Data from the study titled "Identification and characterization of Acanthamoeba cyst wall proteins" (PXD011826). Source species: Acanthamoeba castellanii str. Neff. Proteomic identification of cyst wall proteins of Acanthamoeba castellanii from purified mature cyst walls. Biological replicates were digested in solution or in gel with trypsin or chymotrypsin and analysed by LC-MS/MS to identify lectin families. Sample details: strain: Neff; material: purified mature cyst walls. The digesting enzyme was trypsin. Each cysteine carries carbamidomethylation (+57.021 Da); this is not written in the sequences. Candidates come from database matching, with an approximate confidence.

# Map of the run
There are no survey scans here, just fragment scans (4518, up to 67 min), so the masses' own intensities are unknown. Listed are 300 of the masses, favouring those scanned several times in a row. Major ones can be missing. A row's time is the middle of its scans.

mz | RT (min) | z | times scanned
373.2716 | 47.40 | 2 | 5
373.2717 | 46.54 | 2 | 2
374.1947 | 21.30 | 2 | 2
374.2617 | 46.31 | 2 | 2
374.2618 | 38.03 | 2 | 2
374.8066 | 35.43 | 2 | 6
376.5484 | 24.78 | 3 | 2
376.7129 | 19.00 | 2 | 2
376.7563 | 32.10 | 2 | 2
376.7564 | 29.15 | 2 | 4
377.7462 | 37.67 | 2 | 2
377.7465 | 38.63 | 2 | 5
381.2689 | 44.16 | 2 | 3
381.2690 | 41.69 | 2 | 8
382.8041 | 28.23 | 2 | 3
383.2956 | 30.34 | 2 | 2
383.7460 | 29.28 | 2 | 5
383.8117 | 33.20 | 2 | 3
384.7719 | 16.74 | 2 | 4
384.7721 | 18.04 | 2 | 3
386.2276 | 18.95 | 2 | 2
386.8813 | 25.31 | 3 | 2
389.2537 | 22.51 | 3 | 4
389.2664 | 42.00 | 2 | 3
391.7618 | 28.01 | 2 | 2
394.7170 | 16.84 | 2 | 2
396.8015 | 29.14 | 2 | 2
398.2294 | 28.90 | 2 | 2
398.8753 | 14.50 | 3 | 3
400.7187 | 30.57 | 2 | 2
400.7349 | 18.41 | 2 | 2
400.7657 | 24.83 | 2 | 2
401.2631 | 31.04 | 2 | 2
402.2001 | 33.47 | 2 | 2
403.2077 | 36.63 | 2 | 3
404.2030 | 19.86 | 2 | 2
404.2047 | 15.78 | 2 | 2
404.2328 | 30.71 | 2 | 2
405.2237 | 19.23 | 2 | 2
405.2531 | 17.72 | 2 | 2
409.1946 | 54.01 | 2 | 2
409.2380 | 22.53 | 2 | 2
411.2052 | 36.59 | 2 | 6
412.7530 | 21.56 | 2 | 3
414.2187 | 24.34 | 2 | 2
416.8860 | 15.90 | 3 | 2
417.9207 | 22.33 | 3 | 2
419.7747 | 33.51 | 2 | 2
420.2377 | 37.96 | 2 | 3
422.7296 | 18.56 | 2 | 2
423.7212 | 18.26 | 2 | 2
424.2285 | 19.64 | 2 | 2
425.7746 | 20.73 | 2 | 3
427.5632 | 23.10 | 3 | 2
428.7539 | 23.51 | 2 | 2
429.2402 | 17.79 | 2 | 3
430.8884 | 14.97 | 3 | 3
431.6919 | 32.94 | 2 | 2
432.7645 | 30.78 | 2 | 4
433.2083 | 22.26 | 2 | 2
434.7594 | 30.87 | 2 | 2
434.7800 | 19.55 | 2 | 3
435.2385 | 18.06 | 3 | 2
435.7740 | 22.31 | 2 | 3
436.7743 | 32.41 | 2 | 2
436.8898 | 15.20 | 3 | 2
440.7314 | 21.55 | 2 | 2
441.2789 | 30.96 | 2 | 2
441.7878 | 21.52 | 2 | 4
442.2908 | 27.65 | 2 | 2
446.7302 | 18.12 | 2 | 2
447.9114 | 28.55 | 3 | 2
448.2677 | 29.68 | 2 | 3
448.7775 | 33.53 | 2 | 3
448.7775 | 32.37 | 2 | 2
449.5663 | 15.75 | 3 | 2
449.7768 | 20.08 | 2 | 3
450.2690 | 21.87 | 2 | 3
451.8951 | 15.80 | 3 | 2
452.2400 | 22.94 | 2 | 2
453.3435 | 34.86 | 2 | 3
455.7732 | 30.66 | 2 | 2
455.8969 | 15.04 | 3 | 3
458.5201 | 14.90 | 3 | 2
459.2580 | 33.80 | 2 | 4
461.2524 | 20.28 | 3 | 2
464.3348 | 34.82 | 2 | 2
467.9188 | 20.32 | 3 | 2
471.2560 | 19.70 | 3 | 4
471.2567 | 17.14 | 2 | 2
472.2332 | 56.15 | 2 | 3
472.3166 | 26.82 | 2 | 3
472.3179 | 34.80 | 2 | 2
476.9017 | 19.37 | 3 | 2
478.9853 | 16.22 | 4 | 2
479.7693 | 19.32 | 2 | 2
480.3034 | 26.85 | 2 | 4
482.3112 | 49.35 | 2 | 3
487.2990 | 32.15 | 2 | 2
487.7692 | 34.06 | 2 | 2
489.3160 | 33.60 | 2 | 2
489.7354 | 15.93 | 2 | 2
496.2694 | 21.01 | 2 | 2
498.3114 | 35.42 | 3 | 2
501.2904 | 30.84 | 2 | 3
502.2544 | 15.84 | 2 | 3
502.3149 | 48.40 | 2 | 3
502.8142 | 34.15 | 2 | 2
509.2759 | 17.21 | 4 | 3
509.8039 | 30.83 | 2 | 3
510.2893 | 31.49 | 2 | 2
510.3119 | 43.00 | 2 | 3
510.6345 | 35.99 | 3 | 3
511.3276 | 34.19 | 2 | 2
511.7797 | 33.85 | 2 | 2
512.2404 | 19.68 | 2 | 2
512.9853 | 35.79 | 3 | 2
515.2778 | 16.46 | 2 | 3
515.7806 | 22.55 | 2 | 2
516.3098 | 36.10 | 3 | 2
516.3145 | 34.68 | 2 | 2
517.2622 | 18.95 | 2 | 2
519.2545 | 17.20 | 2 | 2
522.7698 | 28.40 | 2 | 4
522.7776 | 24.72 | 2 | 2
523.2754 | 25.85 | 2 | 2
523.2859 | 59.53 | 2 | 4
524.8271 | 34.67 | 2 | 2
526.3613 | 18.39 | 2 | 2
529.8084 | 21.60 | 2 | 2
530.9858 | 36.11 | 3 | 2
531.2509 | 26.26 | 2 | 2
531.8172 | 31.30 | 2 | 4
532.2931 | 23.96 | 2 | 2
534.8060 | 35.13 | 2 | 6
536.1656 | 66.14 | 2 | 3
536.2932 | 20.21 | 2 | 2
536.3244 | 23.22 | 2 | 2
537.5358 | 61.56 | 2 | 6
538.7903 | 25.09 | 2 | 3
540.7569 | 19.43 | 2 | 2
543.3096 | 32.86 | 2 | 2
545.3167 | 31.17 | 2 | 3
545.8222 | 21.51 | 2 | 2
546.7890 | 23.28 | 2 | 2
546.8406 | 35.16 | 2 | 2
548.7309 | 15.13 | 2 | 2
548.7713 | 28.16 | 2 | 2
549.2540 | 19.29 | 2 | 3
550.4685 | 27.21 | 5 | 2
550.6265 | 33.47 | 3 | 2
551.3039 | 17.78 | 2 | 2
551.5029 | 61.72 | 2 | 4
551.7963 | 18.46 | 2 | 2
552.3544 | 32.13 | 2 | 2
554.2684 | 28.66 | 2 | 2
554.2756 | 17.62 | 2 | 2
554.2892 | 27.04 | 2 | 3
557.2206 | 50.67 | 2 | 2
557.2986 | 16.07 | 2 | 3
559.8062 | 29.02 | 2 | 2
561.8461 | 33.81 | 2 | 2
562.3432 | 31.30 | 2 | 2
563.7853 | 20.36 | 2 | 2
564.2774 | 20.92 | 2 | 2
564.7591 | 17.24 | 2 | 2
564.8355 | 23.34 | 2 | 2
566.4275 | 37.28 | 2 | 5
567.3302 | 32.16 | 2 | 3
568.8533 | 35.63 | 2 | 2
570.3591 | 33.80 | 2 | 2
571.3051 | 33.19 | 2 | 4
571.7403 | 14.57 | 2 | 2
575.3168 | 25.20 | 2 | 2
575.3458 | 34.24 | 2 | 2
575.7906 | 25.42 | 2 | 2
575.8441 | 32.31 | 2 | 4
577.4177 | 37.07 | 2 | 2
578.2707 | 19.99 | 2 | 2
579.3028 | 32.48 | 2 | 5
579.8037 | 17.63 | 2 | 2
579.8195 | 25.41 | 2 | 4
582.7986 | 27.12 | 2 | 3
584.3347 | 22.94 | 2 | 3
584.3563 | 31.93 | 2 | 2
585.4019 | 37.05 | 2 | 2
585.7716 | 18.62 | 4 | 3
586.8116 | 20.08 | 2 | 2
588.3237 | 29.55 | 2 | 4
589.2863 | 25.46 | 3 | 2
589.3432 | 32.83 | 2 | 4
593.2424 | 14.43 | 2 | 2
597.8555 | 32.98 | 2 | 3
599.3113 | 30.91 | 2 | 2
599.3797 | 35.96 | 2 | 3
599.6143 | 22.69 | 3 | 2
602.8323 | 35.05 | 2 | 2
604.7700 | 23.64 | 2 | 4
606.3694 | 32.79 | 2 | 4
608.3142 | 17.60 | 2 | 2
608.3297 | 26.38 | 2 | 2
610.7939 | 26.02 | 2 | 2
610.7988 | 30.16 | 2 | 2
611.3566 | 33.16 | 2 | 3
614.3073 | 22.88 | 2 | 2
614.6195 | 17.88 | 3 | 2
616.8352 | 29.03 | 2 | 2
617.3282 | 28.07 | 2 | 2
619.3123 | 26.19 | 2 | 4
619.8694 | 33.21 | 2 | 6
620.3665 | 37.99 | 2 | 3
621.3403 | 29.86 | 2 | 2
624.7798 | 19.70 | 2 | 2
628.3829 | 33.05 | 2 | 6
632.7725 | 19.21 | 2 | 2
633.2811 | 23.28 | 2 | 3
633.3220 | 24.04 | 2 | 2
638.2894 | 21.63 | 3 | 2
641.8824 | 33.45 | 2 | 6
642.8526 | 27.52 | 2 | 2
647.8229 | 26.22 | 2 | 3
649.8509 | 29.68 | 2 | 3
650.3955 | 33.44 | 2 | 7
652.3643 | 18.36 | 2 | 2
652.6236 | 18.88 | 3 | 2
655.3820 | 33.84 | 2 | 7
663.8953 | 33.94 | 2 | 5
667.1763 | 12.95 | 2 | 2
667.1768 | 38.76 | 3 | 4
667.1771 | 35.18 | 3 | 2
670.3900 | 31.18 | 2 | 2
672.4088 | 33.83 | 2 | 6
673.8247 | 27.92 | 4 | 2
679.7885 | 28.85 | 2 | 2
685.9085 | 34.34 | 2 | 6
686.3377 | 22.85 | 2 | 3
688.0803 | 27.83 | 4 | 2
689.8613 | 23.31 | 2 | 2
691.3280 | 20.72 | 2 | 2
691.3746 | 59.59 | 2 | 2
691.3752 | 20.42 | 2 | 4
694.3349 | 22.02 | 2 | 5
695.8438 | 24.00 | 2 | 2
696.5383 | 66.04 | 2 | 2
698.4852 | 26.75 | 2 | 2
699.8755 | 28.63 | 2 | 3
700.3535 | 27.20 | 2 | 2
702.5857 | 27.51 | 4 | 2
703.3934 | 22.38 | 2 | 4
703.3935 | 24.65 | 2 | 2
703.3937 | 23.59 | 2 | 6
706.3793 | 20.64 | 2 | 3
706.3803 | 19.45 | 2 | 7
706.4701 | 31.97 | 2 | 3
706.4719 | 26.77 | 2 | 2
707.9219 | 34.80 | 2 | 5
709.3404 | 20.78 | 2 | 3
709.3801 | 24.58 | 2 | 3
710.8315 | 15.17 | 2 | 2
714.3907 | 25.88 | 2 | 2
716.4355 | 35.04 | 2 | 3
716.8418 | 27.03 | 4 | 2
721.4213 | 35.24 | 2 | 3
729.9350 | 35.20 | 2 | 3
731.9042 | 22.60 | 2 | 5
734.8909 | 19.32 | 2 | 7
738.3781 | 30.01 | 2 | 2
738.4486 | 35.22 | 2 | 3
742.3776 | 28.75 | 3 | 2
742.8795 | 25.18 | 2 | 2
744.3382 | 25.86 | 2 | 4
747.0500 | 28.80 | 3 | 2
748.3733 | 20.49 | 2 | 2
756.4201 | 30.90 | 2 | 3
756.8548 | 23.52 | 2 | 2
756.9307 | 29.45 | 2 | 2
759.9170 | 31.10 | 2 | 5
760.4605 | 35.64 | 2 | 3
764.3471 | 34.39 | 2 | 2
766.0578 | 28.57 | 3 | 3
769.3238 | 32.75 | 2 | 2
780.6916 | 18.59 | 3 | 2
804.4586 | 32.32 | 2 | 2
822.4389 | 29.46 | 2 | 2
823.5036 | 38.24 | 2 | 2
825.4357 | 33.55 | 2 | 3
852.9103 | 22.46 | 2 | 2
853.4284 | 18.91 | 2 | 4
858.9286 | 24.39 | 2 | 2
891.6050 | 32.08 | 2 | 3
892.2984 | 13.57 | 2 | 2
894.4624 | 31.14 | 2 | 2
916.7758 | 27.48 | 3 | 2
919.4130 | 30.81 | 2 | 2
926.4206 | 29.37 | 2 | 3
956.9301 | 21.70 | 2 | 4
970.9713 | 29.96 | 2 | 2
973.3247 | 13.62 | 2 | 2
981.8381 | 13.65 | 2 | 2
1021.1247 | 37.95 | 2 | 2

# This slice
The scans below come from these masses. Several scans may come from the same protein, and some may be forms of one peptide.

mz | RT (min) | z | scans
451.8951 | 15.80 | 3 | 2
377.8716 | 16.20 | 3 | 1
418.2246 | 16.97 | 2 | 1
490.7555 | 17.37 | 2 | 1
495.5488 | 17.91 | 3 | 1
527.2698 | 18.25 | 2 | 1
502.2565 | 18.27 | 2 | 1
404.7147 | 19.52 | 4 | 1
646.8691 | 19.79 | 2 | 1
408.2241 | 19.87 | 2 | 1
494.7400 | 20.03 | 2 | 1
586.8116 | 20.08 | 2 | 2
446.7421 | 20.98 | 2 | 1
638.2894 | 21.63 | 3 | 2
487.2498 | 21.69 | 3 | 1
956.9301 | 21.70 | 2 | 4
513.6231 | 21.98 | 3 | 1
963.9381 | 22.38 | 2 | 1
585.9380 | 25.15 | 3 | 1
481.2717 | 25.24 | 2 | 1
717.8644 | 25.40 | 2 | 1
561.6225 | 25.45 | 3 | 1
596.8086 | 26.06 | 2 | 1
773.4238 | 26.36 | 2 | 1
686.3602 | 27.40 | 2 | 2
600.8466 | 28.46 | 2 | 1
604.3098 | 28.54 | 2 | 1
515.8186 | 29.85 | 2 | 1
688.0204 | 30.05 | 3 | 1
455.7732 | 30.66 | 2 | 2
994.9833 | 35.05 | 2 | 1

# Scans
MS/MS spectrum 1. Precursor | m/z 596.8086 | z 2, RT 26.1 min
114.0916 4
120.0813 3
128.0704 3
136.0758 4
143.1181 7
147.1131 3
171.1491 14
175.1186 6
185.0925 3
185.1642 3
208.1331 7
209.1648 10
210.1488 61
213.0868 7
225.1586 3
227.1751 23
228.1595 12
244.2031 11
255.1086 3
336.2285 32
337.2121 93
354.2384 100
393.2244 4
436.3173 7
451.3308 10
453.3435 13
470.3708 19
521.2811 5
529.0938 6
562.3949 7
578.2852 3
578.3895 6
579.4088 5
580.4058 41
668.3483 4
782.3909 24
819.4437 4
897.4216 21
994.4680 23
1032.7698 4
Plausible peptides:
#1 VVPDNFQFAR - firm
Ion assignments:
120.0813	imm F
171.1491	a2
175.1186	y1
393.2244	y3
521.2811	y4
668.3483	y5
782.3909	y6
897.4216	y7
994.4680	y8

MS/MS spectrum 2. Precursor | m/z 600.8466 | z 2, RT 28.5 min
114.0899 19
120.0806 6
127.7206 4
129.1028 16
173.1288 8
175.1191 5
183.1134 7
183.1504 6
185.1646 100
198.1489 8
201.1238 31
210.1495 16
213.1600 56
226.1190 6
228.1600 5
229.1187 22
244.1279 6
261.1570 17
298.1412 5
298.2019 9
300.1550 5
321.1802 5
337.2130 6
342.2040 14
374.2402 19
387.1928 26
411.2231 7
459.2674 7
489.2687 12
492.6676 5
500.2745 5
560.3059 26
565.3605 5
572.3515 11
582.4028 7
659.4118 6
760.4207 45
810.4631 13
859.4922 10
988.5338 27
Plausible peptides:
#1 IVEVSLADLNK - firm
Ion assignments:
129.1028	y1-H2O
173.1288	SL-CO internal
183.1134	SL-H2O internal
185.1646	a2
201.1238	SL internal
213.1600	b2
229.1187	VE internal
244.1279	y2-NH3
261.1570	y2
300.1550	LAD internal
342.2040	b3
374.2402	y3
489.2687	y4
560.3059	y5
760.4207	y7
859.4922	y8
988.5338	y9

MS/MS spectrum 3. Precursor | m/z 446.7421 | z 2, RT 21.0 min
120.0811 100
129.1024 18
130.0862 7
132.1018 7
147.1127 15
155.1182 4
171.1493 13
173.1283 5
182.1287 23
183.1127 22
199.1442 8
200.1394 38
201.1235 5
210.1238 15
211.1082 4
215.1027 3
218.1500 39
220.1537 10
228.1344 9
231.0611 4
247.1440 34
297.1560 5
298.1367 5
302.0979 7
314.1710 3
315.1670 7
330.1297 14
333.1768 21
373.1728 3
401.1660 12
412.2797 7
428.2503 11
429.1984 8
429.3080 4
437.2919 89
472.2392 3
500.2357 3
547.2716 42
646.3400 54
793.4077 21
Plausible peptides:
#1 VFVVDDAK - good
Ion assignments:
120.0811	imm F
129.1024	y1-H2O
130.0862	y1-NH3
147.1127	y1
171.1493	VV-CO internal
199.1442	VV internal
200.1394	y2-H2O
201.1235	y2-NH3
215.1027	VD internal
218.1500	y2
231.0611	DD internal
247.1440	b2
302.0979	DDA internal
314.1710	VVD internal
315.1670	y3-H2O
330.1297	VDD internal
333.1768	y3
401.1660	VDDA internal
429.1984	VVDD internal
547.2716	y5
646.3400	y6
793.4077	y7

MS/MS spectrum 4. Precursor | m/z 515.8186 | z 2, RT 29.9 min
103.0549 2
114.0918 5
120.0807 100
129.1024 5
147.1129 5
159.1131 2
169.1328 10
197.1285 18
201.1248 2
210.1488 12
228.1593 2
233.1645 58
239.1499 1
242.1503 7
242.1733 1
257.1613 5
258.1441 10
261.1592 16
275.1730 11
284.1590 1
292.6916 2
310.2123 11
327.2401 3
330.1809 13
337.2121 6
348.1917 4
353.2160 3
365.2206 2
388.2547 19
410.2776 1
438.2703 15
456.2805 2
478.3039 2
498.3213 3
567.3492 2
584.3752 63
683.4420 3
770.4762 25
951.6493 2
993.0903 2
Plausible peptides:
#1 FLSVPVLQK - firm
Ion assignments:
120.0807	imm F
129.1024	y1-H2O
147.1129	y1
169.1328	VP-CO internal
197.1285	VP internal
201.1248	LS internal
233.1645	a2
242.1503	LQ internal
257.1613	y2-H2O
258.1441	y2-NH3
261.1592	b2
275.1730	y2
284.1590	SVP internal
292.6916	y5++
310.2123	PVL internal
330.1809	b3-H2O
348.1917	b3
388.2547	y3
438.2703	PVLQ internal
567.3492	y5-NH3
584.3752	y5
683.4420	y6
770.4762	y7

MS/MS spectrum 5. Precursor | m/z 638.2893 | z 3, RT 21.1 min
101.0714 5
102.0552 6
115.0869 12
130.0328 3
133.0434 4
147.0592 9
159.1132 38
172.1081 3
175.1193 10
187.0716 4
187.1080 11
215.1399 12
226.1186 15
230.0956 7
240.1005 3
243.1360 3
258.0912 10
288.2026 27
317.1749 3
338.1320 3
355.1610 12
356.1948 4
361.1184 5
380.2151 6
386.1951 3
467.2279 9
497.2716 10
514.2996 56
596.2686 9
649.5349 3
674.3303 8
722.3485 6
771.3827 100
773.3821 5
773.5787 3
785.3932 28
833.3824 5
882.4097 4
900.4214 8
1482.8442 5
Plausible peptides:
#1 SLGECPSGPQEPCPELR - good
Ion assignments:
101.0714	imm Q
102.0552	imm E
133.0434	imm C(cam)
175.1193	y1
187.0716	GE internal
215.1399	EL-CO internal
226.1186	PQ internal
230.0956	CP-CO internal
243.1360	EL internal
258.0912	CP internal
288.2026	y2
355.1610	PQE internal
386.1951	y6++
467.2279	PSGPQ internal
497.2716	y4-NH3
514.2996	y4
596.2686	PSGPQE internal
674.3303	y5
771.3827	y6
882.4097	y7-H2O
900.4214	y7

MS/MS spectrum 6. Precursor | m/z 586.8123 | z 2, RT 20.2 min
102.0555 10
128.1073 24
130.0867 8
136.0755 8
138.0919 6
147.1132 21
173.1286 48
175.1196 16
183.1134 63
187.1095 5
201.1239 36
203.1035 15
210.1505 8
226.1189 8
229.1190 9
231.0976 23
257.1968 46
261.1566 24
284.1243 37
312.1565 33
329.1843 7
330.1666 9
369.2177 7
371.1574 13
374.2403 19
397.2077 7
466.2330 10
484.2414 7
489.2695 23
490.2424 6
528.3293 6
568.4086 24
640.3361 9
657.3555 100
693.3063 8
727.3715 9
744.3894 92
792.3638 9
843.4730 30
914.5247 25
Plausible peptides: not identified

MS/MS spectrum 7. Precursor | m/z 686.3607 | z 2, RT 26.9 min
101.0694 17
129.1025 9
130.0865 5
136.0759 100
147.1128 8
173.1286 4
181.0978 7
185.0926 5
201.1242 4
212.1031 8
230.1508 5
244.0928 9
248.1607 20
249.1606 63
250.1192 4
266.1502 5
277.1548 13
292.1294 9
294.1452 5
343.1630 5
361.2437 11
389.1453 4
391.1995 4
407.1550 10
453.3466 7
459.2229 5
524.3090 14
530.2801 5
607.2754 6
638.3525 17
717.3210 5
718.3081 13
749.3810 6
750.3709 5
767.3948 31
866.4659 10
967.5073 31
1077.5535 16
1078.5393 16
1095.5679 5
Plausible peptides:
#1 LYQTVENYITK - firm
Ion assignments:
129.1025	y1-H2O
130.0865	y1-NH3
136.0759	imm Y
147.1128	y1
173.1286	TV-CO internal
201.1242	TV internal
230.1508	y2-H2O
244.0928	EN internal
248.1607	y2
249.1606	a2
277.1548	b2
292.1294	YQ internal
343.1630	VEN internal
361.2437	y3
389.1453	ENY-H2O internal
391.1995	NYI internal
407.1550	ENY internal
524.3090	y4
638.3525	y5
749.3810	y6-H2O
750.3709	y6-NH3
767.3948	y6
866.4659	y7
967.5073	y8
1077.5535	y9-H2O
1078.5393	y9-NH3
1095.5679	y9

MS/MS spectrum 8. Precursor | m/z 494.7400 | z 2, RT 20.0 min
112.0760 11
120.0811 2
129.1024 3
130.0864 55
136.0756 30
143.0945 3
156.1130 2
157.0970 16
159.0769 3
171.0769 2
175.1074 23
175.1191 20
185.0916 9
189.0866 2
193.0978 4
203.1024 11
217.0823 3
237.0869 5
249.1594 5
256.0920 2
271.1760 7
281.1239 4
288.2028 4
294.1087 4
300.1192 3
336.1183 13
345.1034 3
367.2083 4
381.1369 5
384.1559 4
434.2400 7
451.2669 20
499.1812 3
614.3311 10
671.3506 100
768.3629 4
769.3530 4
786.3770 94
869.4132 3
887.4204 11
Plausible peptides:
#1 TTDGYYLR - firm
Ion assignments:
136.0756	imm Y
175.1074	a2
175.1191	y1
185.0916	b2-H2O
189.0866	TD-CO internal
203.1024	b2
217.0823	TD internal
271.1760	y2-NH3
288.2028	y2
300.1192	b3-H2O
336.1183	DGY internal
384.1559	GYY internal
434.2400	y3-NH3
451.2669	y3
499.1812	DGYY internal
614.3311	y4
671.3506	y5
768.3629	y6-H2O
769.3530	y6-NH3
786.3770	y6
869.4132	y7-H2O
887.4204	y7

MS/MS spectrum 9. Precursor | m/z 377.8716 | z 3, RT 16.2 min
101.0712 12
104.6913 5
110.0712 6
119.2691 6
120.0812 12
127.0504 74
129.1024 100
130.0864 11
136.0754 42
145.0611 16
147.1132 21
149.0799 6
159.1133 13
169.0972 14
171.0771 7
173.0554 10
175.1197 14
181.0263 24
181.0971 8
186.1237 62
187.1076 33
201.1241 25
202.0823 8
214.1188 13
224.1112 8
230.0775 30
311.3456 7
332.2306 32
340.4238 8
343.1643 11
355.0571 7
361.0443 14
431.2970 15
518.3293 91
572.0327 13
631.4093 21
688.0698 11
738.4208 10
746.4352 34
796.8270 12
Plausible peptides:
#1 GDVNDISVGKK - firm
Ion assignments:
129.1024	y1-H2O
130.0864	y1-NH3
145.0611	a2
147.1132	y1
173.0554	b2
332.2306	y3
431.2970	y4
518.3293	y5
631.4093	y6
746.4352	y7

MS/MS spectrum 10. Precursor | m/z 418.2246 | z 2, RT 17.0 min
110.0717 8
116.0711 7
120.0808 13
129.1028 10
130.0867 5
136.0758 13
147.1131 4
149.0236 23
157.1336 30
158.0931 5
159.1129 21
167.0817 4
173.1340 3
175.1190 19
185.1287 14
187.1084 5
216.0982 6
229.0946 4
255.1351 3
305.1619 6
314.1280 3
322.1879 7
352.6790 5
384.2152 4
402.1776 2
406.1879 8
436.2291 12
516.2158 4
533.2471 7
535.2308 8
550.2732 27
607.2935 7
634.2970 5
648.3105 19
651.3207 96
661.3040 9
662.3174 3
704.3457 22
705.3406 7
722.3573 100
Plausible peptides:
#1 IATNNFR - firm
Ion assignments:
120.0808	imm F
157.1336	a2
158.0931	y1-NH3
175.1190	y1
185.1287	b2
216.0982	TN internal
229.0946	NN internal
305.1619	y2-NH3
322.1879	y2
352.6790	y6-H2O++
436.2291	y3
533.2471	y4-NH3
550.2732	y4
634.2970	y5-NH3
651.3207	y5
704.3457	y6-H2O
722.3573	y6

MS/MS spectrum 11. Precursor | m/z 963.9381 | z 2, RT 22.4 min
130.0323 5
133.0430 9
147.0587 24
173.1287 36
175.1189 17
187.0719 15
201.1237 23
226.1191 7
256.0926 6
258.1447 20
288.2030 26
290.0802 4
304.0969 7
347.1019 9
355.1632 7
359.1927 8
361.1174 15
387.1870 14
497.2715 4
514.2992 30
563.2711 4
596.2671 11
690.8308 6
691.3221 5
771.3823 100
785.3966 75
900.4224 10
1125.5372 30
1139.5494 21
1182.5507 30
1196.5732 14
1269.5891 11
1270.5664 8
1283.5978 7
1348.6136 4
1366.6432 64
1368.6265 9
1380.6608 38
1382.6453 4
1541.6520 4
Plausible peptides: unknown

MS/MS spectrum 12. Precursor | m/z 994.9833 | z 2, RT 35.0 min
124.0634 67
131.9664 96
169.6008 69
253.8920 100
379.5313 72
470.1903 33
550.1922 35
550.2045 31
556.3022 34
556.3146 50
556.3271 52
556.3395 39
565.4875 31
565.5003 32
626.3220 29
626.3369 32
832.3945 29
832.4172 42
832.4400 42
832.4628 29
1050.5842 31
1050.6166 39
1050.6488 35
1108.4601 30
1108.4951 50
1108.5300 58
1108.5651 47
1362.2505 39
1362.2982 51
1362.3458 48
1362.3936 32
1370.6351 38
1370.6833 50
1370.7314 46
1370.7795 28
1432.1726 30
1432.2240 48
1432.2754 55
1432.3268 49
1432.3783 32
Plausible peptides:
#1 ETSTSLYVFEFEPNGLR - fair
Ion assignments:
556.3146	y5
832.4400	y7
1108.5300	y9
1370.6833	y11

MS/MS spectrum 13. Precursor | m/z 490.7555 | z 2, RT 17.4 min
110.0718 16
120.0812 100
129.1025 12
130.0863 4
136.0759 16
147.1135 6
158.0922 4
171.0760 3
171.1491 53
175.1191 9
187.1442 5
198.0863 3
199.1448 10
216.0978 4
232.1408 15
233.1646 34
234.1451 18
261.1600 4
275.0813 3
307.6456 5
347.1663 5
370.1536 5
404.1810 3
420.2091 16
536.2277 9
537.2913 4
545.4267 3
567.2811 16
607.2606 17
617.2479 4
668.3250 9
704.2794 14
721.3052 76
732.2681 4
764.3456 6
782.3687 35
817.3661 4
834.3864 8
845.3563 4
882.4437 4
Plausible peptides:
#1 VVNTFGESK - firm
Ion assignments:
120.0812	imm F
129.1025	y1-H2O
130.0863	y1-NH3
147.1135	y1
171.1491	a2
198.0863	NT-H2O internal
199.1448	b2
216.0978	NT internal
234.1451	y2
420.2091	y4
567.2811	y5
668.3250	y6
782.3687	y7
817.3661	b8-NH3

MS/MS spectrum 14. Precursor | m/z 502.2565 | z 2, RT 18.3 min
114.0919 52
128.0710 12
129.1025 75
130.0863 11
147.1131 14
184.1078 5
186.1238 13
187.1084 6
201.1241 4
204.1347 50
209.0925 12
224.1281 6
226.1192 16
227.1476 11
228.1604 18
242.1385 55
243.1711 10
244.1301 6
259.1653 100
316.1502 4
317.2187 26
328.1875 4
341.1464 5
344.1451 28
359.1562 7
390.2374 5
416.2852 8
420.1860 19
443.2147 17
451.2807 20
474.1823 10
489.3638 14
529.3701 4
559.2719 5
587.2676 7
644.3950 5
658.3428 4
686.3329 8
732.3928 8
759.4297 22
Against scan 9, this peptide measures about 128.09 Da lighter. Shared peaks include that scan's y1. Shifted by that mass: scan 9's y3 to 204.1347 (y2 here), y5 to 390.2374 (y4 here).
Plausible peptides:
#1 GDVNDISVGK - good
Ion assignments:
129.1025	y1-H2O
130.0863	y1-NH3
147.1131	y1
186.1238	y2-H2O
187.1084	y2-NH3
204.1347	y2
244.1301	a3
390.2374	y4
732.3928	y7

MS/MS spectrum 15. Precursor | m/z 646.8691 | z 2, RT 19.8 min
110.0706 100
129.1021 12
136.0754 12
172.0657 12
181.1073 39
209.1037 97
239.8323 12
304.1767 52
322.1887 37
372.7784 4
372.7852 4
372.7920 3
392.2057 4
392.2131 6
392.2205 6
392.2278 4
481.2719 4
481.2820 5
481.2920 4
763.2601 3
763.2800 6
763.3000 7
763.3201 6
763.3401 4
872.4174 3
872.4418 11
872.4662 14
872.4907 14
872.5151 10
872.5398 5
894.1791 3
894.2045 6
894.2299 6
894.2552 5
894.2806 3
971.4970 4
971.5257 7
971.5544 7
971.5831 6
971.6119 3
Plausible peptides:
#1 HAIVGPGAVVTSGK - good
Ion assignments:
110.0706	imm H
129.1021	y1-H2O
181.1073	a2
209.1037	b2
304.1767	b3-H2O
322.1887	b3
392.2131	y4
872.4907	y10
971.5544	y11

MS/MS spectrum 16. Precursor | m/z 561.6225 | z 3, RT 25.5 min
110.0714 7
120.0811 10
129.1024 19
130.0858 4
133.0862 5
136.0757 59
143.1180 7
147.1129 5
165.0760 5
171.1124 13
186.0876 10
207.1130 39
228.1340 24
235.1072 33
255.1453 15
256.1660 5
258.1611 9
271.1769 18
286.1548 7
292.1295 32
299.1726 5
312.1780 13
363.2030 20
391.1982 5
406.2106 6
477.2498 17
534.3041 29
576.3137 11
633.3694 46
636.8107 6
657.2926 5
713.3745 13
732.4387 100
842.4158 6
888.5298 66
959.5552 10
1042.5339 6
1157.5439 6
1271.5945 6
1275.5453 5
Plausible peptides:
#1 LGGAINDSLEHVACVK - firm
Ion assignments:
110.0714	imm H
129.1024	y1-H2O
130.0858	y1-NH3
143.1180	a2
147.1129	y1
171.1124	b2
228.1340	b3
271.1769	a4
299.1726	b4
406.2106	y3
477.2498	y4
576.3137	y5
713.3745	y6
842.4158	y7
1042.5339	y9
1157.5439	y10
1271.5945	y11

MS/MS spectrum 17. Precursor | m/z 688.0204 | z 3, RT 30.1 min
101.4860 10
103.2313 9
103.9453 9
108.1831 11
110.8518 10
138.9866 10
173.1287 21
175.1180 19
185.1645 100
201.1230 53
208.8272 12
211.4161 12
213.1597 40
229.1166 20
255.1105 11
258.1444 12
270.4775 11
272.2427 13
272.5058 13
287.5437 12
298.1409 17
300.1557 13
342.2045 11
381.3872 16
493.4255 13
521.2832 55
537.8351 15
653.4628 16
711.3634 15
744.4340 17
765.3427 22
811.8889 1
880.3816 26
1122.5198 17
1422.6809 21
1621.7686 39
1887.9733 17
Against scan 2, the neutral mass is about 861.36 Da heavier. The peaks in common include scan 2's b2 and b3. Moved by the same mass: that scan's y2 to 1122.5198 (y9 here), y7 to 1621.7686 (y14 here).
Plausible peptides:
#1 IVEVSLADLNKDEDQAFR - good
Ion assignments:
173.1287	SL-CO internal
175.1180	y1
185.1645	a2
201.1230	SL internal
213.1597	b2
229.1166	VE internal
300.1557	LAD internal
342.2045	b3
521.2832	y4
765.3427	y6
880.3816	y7
1122.5198	y9
1621.7686	y14

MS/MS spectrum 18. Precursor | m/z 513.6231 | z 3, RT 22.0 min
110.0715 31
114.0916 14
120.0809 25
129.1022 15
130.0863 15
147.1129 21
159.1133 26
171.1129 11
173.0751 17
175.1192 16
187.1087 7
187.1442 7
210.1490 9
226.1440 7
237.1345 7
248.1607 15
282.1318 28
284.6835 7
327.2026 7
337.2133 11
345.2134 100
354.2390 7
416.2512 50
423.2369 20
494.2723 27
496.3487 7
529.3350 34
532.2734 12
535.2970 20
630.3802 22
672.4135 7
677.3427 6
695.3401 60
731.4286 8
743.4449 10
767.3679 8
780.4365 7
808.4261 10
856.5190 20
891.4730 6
Plausible peptides:
#1 SVVHASGGLTTLAPTK - firm
Ion assignments:
110.0715	imm H
129.1022	y1-H2O
130.0863	y1-NH3
147.1129	y1
159.1133	a2
171.1129	GL internal
187.1087	b2
237.1345	VH internal
248.1607	y2
327.2026	y3-H2O
345.2134	y3
416.2512	y4
423.2369	b4
494.2723	b5
529.3350	y5
630.3802	y6
677.3427	b8-H2O
695.3401	b8
731.4286	y7
780.4365	a9
808.4261	b9
891.4730	b10-H2O

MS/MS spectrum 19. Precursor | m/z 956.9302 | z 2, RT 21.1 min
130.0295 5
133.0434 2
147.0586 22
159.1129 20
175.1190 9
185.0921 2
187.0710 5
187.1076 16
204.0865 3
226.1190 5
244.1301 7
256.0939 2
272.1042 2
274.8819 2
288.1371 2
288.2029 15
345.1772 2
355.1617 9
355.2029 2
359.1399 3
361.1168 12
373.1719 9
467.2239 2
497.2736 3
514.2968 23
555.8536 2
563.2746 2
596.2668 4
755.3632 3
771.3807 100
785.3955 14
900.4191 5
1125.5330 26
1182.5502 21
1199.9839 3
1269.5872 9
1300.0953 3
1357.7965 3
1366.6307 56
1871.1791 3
Same neutral mass as scan 5, at another charge and at about the same time. Recurring here: scan 5's y1, y2, y4, y6 and y7.
Plausible peptides:
#1 SLGECPSGPQEPCPELR - firm
Ion assignments:
133.0434	imm C(cam)
175.1190	y1
185.0921	PS internal
187.0710	GE internal
226.1190	PQ internal
288.2029	y2
355.1617	PQE internal
467.2239	PSGPQ internal
497.2736	y4-NH3
514.2968	y4
563.2746	y9++
596.2668	PSGPQE internal
771.3807	y6
900.4191	y7
1125.5330	y9
1182.5502	y10
1269.5872	y11
1366.6307	y12

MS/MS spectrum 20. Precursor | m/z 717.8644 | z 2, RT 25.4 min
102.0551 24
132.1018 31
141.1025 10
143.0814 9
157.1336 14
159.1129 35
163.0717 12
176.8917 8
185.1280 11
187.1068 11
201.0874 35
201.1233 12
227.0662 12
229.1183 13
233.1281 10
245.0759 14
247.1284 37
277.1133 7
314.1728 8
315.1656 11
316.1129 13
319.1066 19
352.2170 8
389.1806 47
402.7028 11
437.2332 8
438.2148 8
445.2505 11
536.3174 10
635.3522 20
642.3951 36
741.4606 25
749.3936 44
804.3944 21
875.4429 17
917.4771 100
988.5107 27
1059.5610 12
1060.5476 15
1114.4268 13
Plausible peptides:
#1 LAELHAGGPAAAEDL - firm
Ion assignments:
102.0551	imm E
132.1018	y1
143.0814	AA internal
157.1336	a2
185.1280	b2
201.0874	AE internal
227.0662	ED-H2O internal
229.1183	y2-H2O
245.0759	ED internal
247.1284	y2
314.1728	b3
316.1129	AED internal
635.3522	b6
749.3936	b8
917.4771	b10
988.5107	b11
1059.5610	b12

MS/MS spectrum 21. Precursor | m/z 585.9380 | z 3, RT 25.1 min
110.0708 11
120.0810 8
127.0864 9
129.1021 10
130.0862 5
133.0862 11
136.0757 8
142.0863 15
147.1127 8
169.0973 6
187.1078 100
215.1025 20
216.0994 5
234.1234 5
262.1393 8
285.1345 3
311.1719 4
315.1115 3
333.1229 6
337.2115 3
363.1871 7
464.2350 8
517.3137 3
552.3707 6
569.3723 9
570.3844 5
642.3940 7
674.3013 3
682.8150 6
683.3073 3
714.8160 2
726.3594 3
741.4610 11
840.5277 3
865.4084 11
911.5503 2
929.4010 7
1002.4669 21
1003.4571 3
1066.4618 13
Plausible peptides:
#1 DVLTNFHGM[Oxidation]NFTTDK - firm
Ion assignments:
110.0708	imm H
120.0810	imm F
129.1021	y1-H2O
130.0862	y1-NH3
147.1127	y1
187.1078	a2
215.1025	b2
216.0994	TN internal
262.1393	y2
285.1345	FH internal
363.1871	y3
464.2350	y4
682.8150	y12-CH4SO++
714.8160	y12++
865.4084	y8-CH4SO
929.4010	y8
1002.4669	y9-CH4SO
1066.4618	y9

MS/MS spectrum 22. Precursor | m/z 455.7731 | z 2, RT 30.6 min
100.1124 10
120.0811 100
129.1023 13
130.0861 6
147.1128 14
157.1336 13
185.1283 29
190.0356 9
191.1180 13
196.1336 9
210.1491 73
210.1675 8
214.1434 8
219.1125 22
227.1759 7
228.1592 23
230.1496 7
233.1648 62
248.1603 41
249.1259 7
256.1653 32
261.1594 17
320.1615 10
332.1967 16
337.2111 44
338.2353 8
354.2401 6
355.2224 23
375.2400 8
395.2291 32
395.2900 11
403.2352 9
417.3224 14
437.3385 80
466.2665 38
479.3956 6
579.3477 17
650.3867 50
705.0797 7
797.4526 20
Plausible peptides:
#1 IFAIAFTK - firm
Ion assignments:
120.0811	imm F
129.1023	y1-H2O
130.0861	y1-NH3
147.1128	y1
157.1336	AI-CO internal
185.1283	AI internal
191.1180	FA-CO internal
219.1125	FA internal
230.1496	y2-H2O
233.1648	a2
248.1603	y2
256.1653	AIA internal
261.1594	b2
320.1615	AFT internal
332.1967	b3
395.2291	y3
403.2352	FAIA internal
466.2665	y4
579.3477	y5
650.3867	y6
797.4526	y7

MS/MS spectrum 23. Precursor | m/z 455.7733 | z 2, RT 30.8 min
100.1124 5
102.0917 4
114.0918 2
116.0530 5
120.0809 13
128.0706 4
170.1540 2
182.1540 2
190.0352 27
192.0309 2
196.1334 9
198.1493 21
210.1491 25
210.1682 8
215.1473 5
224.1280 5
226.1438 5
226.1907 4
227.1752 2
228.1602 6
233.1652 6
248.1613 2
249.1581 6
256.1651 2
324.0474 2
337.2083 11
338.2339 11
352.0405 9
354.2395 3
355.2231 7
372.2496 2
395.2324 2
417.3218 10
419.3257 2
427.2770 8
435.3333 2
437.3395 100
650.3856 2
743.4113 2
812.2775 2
Same precursor as scan 22 and at about the same time. Shared peaks include that scan's y2, y3 and y6.
Plausible peptides:
#1 IFAIAFTK - good
Ion assignments:
120.0809	imm F
233.1652	a2
248.1613	y2
395.2324	y3
427.2770	b4-H2O
650.3856	y6

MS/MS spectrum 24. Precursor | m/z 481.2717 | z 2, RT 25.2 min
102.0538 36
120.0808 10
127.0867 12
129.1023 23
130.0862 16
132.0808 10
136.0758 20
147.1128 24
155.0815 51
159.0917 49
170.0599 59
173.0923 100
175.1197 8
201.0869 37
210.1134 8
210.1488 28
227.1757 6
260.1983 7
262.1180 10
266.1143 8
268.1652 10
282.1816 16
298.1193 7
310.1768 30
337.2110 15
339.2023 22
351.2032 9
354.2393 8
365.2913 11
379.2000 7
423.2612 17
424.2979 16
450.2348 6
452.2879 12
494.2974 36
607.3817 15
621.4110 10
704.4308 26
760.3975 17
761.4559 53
Plausible peptides:
#1 AEGPLALYK - firm
Ion assignments:
102.0538	imm E
127.0867	GP-CO internal
129.1023	y1-H2O
130.0862	y1-NH3
136.0758	imm Y
147.1128	y1
155.0815	GP internal
173.0923	a2
201.0869	b2
268.1652	GPL internal
282.1816	PLA internal
310.1768	y2
339.2023	GPLA internal
423.2612	y3
450.2348	b5-H2O
494.2974	y4
607.3817	y5
704.4308	y6
761.4559	y7

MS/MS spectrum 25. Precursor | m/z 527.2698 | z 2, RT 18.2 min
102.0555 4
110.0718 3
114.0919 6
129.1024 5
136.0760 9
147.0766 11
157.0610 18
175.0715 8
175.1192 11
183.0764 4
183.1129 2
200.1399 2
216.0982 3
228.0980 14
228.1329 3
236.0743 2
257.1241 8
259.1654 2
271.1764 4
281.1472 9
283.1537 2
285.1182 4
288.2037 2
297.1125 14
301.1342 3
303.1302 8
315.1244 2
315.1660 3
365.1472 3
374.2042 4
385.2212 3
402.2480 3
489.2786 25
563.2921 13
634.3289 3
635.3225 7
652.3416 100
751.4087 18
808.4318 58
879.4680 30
Plausible peptides:
#1 SSAGVYSNIR - firm
Ion assignments:
136.0760	imm Y
147.0766	a2
157.0610	b2-H2O
175.0715	b2
175.1192	y1
200.1399	NI-CO internal
216.0982	SAG internal
228.0980	b3-H2O
228.1329	NI internal
271.1764	y2-NH3
285.1182	b4-H2O
288.2037	y2
303.1302	b4
315.1660	SNI internal
365.1472	YSN internal
385.2212	y3-NH3
402.2480	y3
489.2786	y4
634.3289	y5-H2O
652.3416	y5
751.4087	y6
808.4318	y7
879.4680	y8

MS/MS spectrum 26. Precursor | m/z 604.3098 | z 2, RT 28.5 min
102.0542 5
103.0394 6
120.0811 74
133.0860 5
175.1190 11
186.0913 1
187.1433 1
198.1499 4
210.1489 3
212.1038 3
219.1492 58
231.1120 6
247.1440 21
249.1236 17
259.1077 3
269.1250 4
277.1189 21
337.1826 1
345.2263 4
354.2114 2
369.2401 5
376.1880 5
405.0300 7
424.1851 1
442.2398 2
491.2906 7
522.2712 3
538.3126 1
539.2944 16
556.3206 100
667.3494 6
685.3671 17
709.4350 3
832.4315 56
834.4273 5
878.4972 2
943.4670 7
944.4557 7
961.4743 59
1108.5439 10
Plausible peptides:
#1 VFEFEPNGLR - firm
Ion assignments:
102.0542	imm E
120.0811	imm F
175.1190	y1
212.1038	PN internal
219.1492	a2
247.1440	b2
249.1236	FE-CO internal
259.1077	FE-H2O internal
269.1250	PNG internal
277.1189	FE internal
345.2263	y3
376.1880	b3
424.1851	FEF internal
442.2398	y4-NH3
539.2944	y5-NH3
556.3206	y5
667.3494	y6-H2O
685.3671	y6
832.4315	y7
943.4670	y8-H2O
944.4557	y8-NH3
961.4743	y8
1108.5439	y9

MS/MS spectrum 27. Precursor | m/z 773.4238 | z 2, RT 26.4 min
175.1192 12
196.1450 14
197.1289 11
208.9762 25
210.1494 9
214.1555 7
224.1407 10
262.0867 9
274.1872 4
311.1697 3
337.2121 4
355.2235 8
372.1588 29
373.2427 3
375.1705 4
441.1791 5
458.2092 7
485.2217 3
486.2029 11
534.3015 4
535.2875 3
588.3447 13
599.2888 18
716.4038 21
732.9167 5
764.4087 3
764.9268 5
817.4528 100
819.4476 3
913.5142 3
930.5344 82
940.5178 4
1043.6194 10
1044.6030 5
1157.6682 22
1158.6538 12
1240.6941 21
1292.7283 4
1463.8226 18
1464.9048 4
Plausible peptides:
#1 QLM[Oxidation]NLITQSQVVR - firm
Ion assignments:
175.1192	y1
214.1555	a2
224.1407	b2-H2O
262.0867	M[Oxidation]N internal
274.1872	y2
372.1588	b3-NH3
375.1705	LM[Oxidation]N internal
485.2217	b4-H2O
486.2029	b4-NH3
588.3447	y5
599.2888	b5-NH3
716.4038	y6
817.4528	y7
913.5142	y8-NH3
930.5344	y8
1043.6194	y9
1157.6682	y10
1240.6941	y11-CH4SO

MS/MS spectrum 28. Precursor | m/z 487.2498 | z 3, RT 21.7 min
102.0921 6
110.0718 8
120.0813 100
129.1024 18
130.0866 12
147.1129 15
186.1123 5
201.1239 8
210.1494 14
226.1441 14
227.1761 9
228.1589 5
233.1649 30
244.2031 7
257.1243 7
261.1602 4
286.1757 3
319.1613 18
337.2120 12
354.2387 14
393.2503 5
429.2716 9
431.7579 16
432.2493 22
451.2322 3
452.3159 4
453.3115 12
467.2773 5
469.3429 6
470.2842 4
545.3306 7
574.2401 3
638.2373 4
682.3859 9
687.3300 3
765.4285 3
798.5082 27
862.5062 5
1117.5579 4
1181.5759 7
Plausible peptides:
#1 FLQQNM[Oxidation]HLLGDK - firm
Ion assignments:
110.0718	imm H
120.0813	imm F
129.1024	y1-H2O
130.0866	y1-NH3
147.1129	y1
227.1761	LL internal
233.1649	a2
257.1243	QQ internal
261.1602	b2
319.1613	y3
432.2493	y4
545.3306	y5
682.3859	y6
765.4285	y7-CH4SO
1181.5759	b10-NH3

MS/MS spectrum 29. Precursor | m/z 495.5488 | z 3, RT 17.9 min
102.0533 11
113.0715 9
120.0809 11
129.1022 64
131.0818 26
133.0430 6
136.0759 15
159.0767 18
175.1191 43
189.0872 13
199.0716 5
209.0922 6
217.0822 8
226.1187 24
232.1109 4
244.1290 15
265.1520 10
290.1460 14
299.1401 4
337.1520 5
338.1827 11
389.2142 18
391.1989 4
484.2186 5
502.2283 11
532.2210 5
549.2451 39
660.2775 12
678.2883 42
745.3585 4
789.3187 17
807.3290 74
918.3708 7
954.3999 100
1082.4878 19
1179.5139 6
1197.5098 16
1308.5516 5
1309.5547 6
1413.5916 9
Plausible peptides:
#1 ASEDKFEECVDR - firm
Ion assignments:
120.0809	imm F
131.0818	a2
133.0430	imm C(cam)
159.0767	b2
175.1191	y1
189.0872	SE-CO internal
199.0716	SE-H2O internal
217.0822	SE internal
244.1290	DK internal
290.1460	y2
389.2142	y3
391.1989	DKF internal
532.2210	y4-NH3
549.2451	y4
660.2775	y5-H2O
678.2883	y5
789.3187	y6-H2O
807.3290	y6
954.3999	y7
1082.4878	y8
1179.5139	y9-H2O
1197.5098	y9
1308.5516	y10-H2O
1309.5547	y10-H2O M+1
1413.5916	y11

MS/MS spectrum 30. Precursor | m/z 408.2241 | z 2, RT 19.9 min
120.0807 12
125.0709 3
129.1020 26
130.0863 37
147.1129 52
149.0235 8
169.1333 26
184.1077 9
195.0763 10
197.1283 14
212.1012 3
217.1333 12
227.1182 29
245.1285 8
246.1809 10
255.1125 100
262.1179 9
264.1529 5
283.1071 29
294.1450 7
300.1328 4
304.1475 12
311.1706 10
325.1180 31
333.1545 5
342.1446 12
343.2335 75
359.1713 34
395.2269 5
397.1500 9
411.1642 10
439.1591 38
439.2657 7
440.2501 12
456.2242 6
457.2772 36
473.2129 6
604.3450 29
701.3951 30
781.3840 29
Plausible peptides:
#1 NPFNPVK - firm
Ion assignments:
120.0807	imm F
129.1020	y1-H2O
130.0863	y1-NH3
147.1129	y1
169.1333	PV-CO internal
184.1077	a2
195.0763	b2-NH3
197.1283	PV internal
212.1012	b2
217.1333	PF-CO internal
245.1285	PF internal
246.1809	y2
262.1179	FN internal
311.1706	NPV internal
342.1446	b3-NH3
343.2335	y3
359.1713	b3
439.2657	y4-H2O
440.2501	y4-NH3
456.2242	PFNP internal
457.2772	y4
473.2129	b4
604.3450	y5
701.3951	y6

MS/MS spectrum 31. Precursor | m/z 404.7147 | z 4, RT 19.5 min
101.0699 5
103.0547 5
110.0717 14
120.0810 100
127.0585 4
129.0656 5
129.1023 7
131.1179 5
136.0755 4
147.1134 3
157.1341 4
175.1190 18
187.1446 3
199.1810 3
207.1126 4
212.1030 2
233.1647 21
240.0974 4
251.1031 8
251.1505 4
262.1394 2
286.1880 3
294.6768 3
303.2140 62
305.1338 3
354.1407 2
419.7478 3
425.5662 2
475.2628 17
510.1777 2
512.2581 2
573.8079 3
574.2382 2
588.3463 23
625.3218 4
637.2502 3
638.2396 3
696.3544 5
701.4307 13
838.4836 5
Against scan 28, this peptide measures about 156.10 Da heavier. Shifted by that mass: scan 28's y1 to 303.2140 (y2 here), y3 to 475.2628 (y4 here), y4 to 588.3463 (y5 here), y5 to 701.4307 (y6 here), y6 to 838.4836 (y7 here).
Plausible peptides:
#1 FLQQNM[Oxidation]HLLGDKR - firm
Ion assignments:
101.0699	imm Q
110.0717	imm H
120.0810	imm F
175.1190	y1
233.1647	a2
251.1505	HL internal
286.1880	y2-NH3
294.6768	y5++
303.2140	y2
419.7478	y7++
475.2628	y4
588.3463	y5
701.4307	y6
838.4836	y7

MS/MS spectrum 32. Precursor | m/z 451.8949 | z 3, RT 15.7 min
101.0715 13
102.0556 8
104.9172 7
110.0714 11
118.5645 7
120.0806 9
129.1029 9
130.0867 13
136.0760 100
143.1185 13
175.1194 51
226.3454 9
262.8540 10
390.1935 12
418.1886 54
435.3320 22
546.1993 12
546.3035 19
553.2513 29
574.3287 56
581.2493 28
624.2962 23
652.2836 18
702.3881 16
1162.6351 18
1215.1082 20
Plausible peptides:
#1 RTCYAQSAQIR - firm
Ion assignments:
101.0715	imm Q
136.0760	imm Y
175.1194	y1
390.1935	a3
418.1886	b3
553.2513	a4
574.3287	y5
581.2493	b4
652.2836	b5
702.3881	y6

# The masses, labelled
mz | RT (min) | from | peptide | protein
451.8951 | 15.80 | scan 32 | RTCYAQSAQIR | Small ribosomal subunit protein eS1 (L8GQT3)
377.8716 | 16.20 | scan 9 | GDVNDISVGKK | GAMMA CA3 (GAMMA CARBONIC ANHYDRASE 3), putative (L8GFM8)
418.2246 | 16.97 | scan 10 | IATNNFR | Kazaltype serine protease inhibitor domain containing protein (L8HL02)
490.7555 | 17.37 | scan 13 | VVNTFGESK | CBS domain containing protein (L8GVX6)
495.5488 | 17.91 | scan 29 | ASEDKFEECVDR | Choice-of-anchor A domain-containing protein (L8GRM4)
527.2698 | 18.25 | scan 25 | SSAGVYSNIR | Kazaltype serine protease inhibitor domain containing protein (L8HL02)
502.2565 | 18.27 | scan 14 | GDVNDISVGK | GAMMA CA3 (GAMMA CARBONIC ANHYDRASE 3), putative (L8GFM8)
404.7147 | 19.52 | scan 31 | FLQQNM[Oxidation]HLLGDKR | CBS domain containing protein (L8GVX6)
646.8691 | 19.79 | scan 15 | HAIVGPGAVVTSGK | GAMMA CA3 (GAMMA CARBONIC ANHYDRASE 3), putative (L8GFM8)
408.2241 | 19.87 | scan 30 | NPFNPVK | CBS domain containing protein (L8GVX6)
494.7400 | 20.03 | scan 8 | TTDGYYLR | Small ribosomal subunit protein eS1 (L8GQT3)
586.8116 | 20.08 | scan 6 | no label | -
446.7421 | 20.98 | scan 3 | VFVVDDAK | CBS domain containing protein (L8GVX6)
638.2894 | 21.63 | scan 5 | SLGECPSGPQEPCPELR | Kazaltype serine protease inhibitor domain containing protein (L8HL02)
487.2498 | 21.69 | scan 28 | FLQQNM[Oxidation]HLLGDK | CBS domain containing protein (L8GVX6)
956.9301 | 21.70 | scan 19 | SLGECPSGPQEPCPELR | Kazaltype serine protease inhibitor domain containing protein (L8HL02)
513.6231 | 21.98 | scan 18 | SVVHASGGLTTLAPTK | GAMMA CA3 (GAMMA CARBONIC ANHYDRASE 3), putative (L8GFM8)
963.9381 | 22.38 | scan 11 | no label | -
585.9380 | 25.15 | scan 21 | DVLTNFHGM[Oxidation]NFTTDK | Small ribosomal subunit protein eS1 (L8GQT3)
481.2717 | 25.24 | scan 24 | AEGPLALYK | Carnitine/acylcarnitine translocase, putative (L8GYX3)
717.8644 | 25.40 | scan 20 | LAELHAGGPAAAEDL | Small ribosomal subunit protein eS1 (L8GQT3)
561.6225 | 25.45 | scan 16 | LGGAINDSLEHVACVK | Nucleolar protein 56 (L8GDR3)
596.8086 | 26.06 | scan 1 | VVPDNFQFAR | Nucleolar protein 56 (L8GDR3)
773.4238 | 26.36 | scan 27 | QLM[Oxidation]NLITQSQVVR | CBS domain containing protein (L8GVX6)
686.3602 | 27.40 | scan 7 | LYQTVENYITK | CBS domain containing protein (L8GVX6)
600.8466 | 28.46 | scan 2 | IVEVSLADLNK | Small ribosomal subunit protein eS1 (L8GQT3)
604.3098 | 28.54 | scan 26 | VFEFEPNGLR | Kazaltype serine protease inhibitor domain containing protein (L8HL02)
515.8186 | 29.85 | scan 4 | FLSVPVLQK | CBS domain containing protein (L8GVX6)
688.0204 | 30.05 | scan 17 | IVEVSLADLNKDEDQAFR | Small ribosomal subunit protein eS1 (L8GQT3)
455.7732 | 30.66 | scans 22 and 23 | IFAIAFTK | Small ribosomal subunit protein eS1 (L8GQT3)
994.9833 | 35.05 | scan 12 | ETSTSLYVFEFEPNGLR (uncertain) | Kazaltype serine protease inhibitor domain containing protein (L8HL02), if the peptide is right

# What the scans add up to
- Scans 1 and 16: 2 peptides of Nucleolar protein 56 (ACA1_180800, L8GDR3). These scans cover residues 111-126 and 215-224 of its 517 residues.
- Scans 2, 8, 17, 20, 21, 22, 23 and 32: 7 peptides of Small ribosomal subunit protein eS1 (ACA1_220040, L8GQT3). These scans cover residues 66-83, 96-110, 130-145, 153-163 and 229-243 of its 259 residues.
- Scans 3, 4, 7, 13, 27, 28, 30 and 31: 8 peptides of CBS domain containing protein (ACA1_382260, L8GVX6). These scans cover residues 102-110, 128-136, 170-176, 205-230, 299-309 and 347-354 of its 372 residues.
- Scans 5, 10, 19, 25 and 26: 4 peptides of Kazaltype serine protease inhibitor domain containing protein (ACA1_291610, L8HL02). These scans cover residues 91-107, 148-154, 162-171 and 230-239 of its 262 residues. Scan 12 may belong here too.
- Scans 9, 14, 15 and 18: 4 peptides of GAMMA CA3 (GAMMA CARBONIC ANHYDRASE 3), putative (ACA1_260080, L8GFM8). These scans cover residues 126-136, 143-158 and 197-210 of its 282 residues.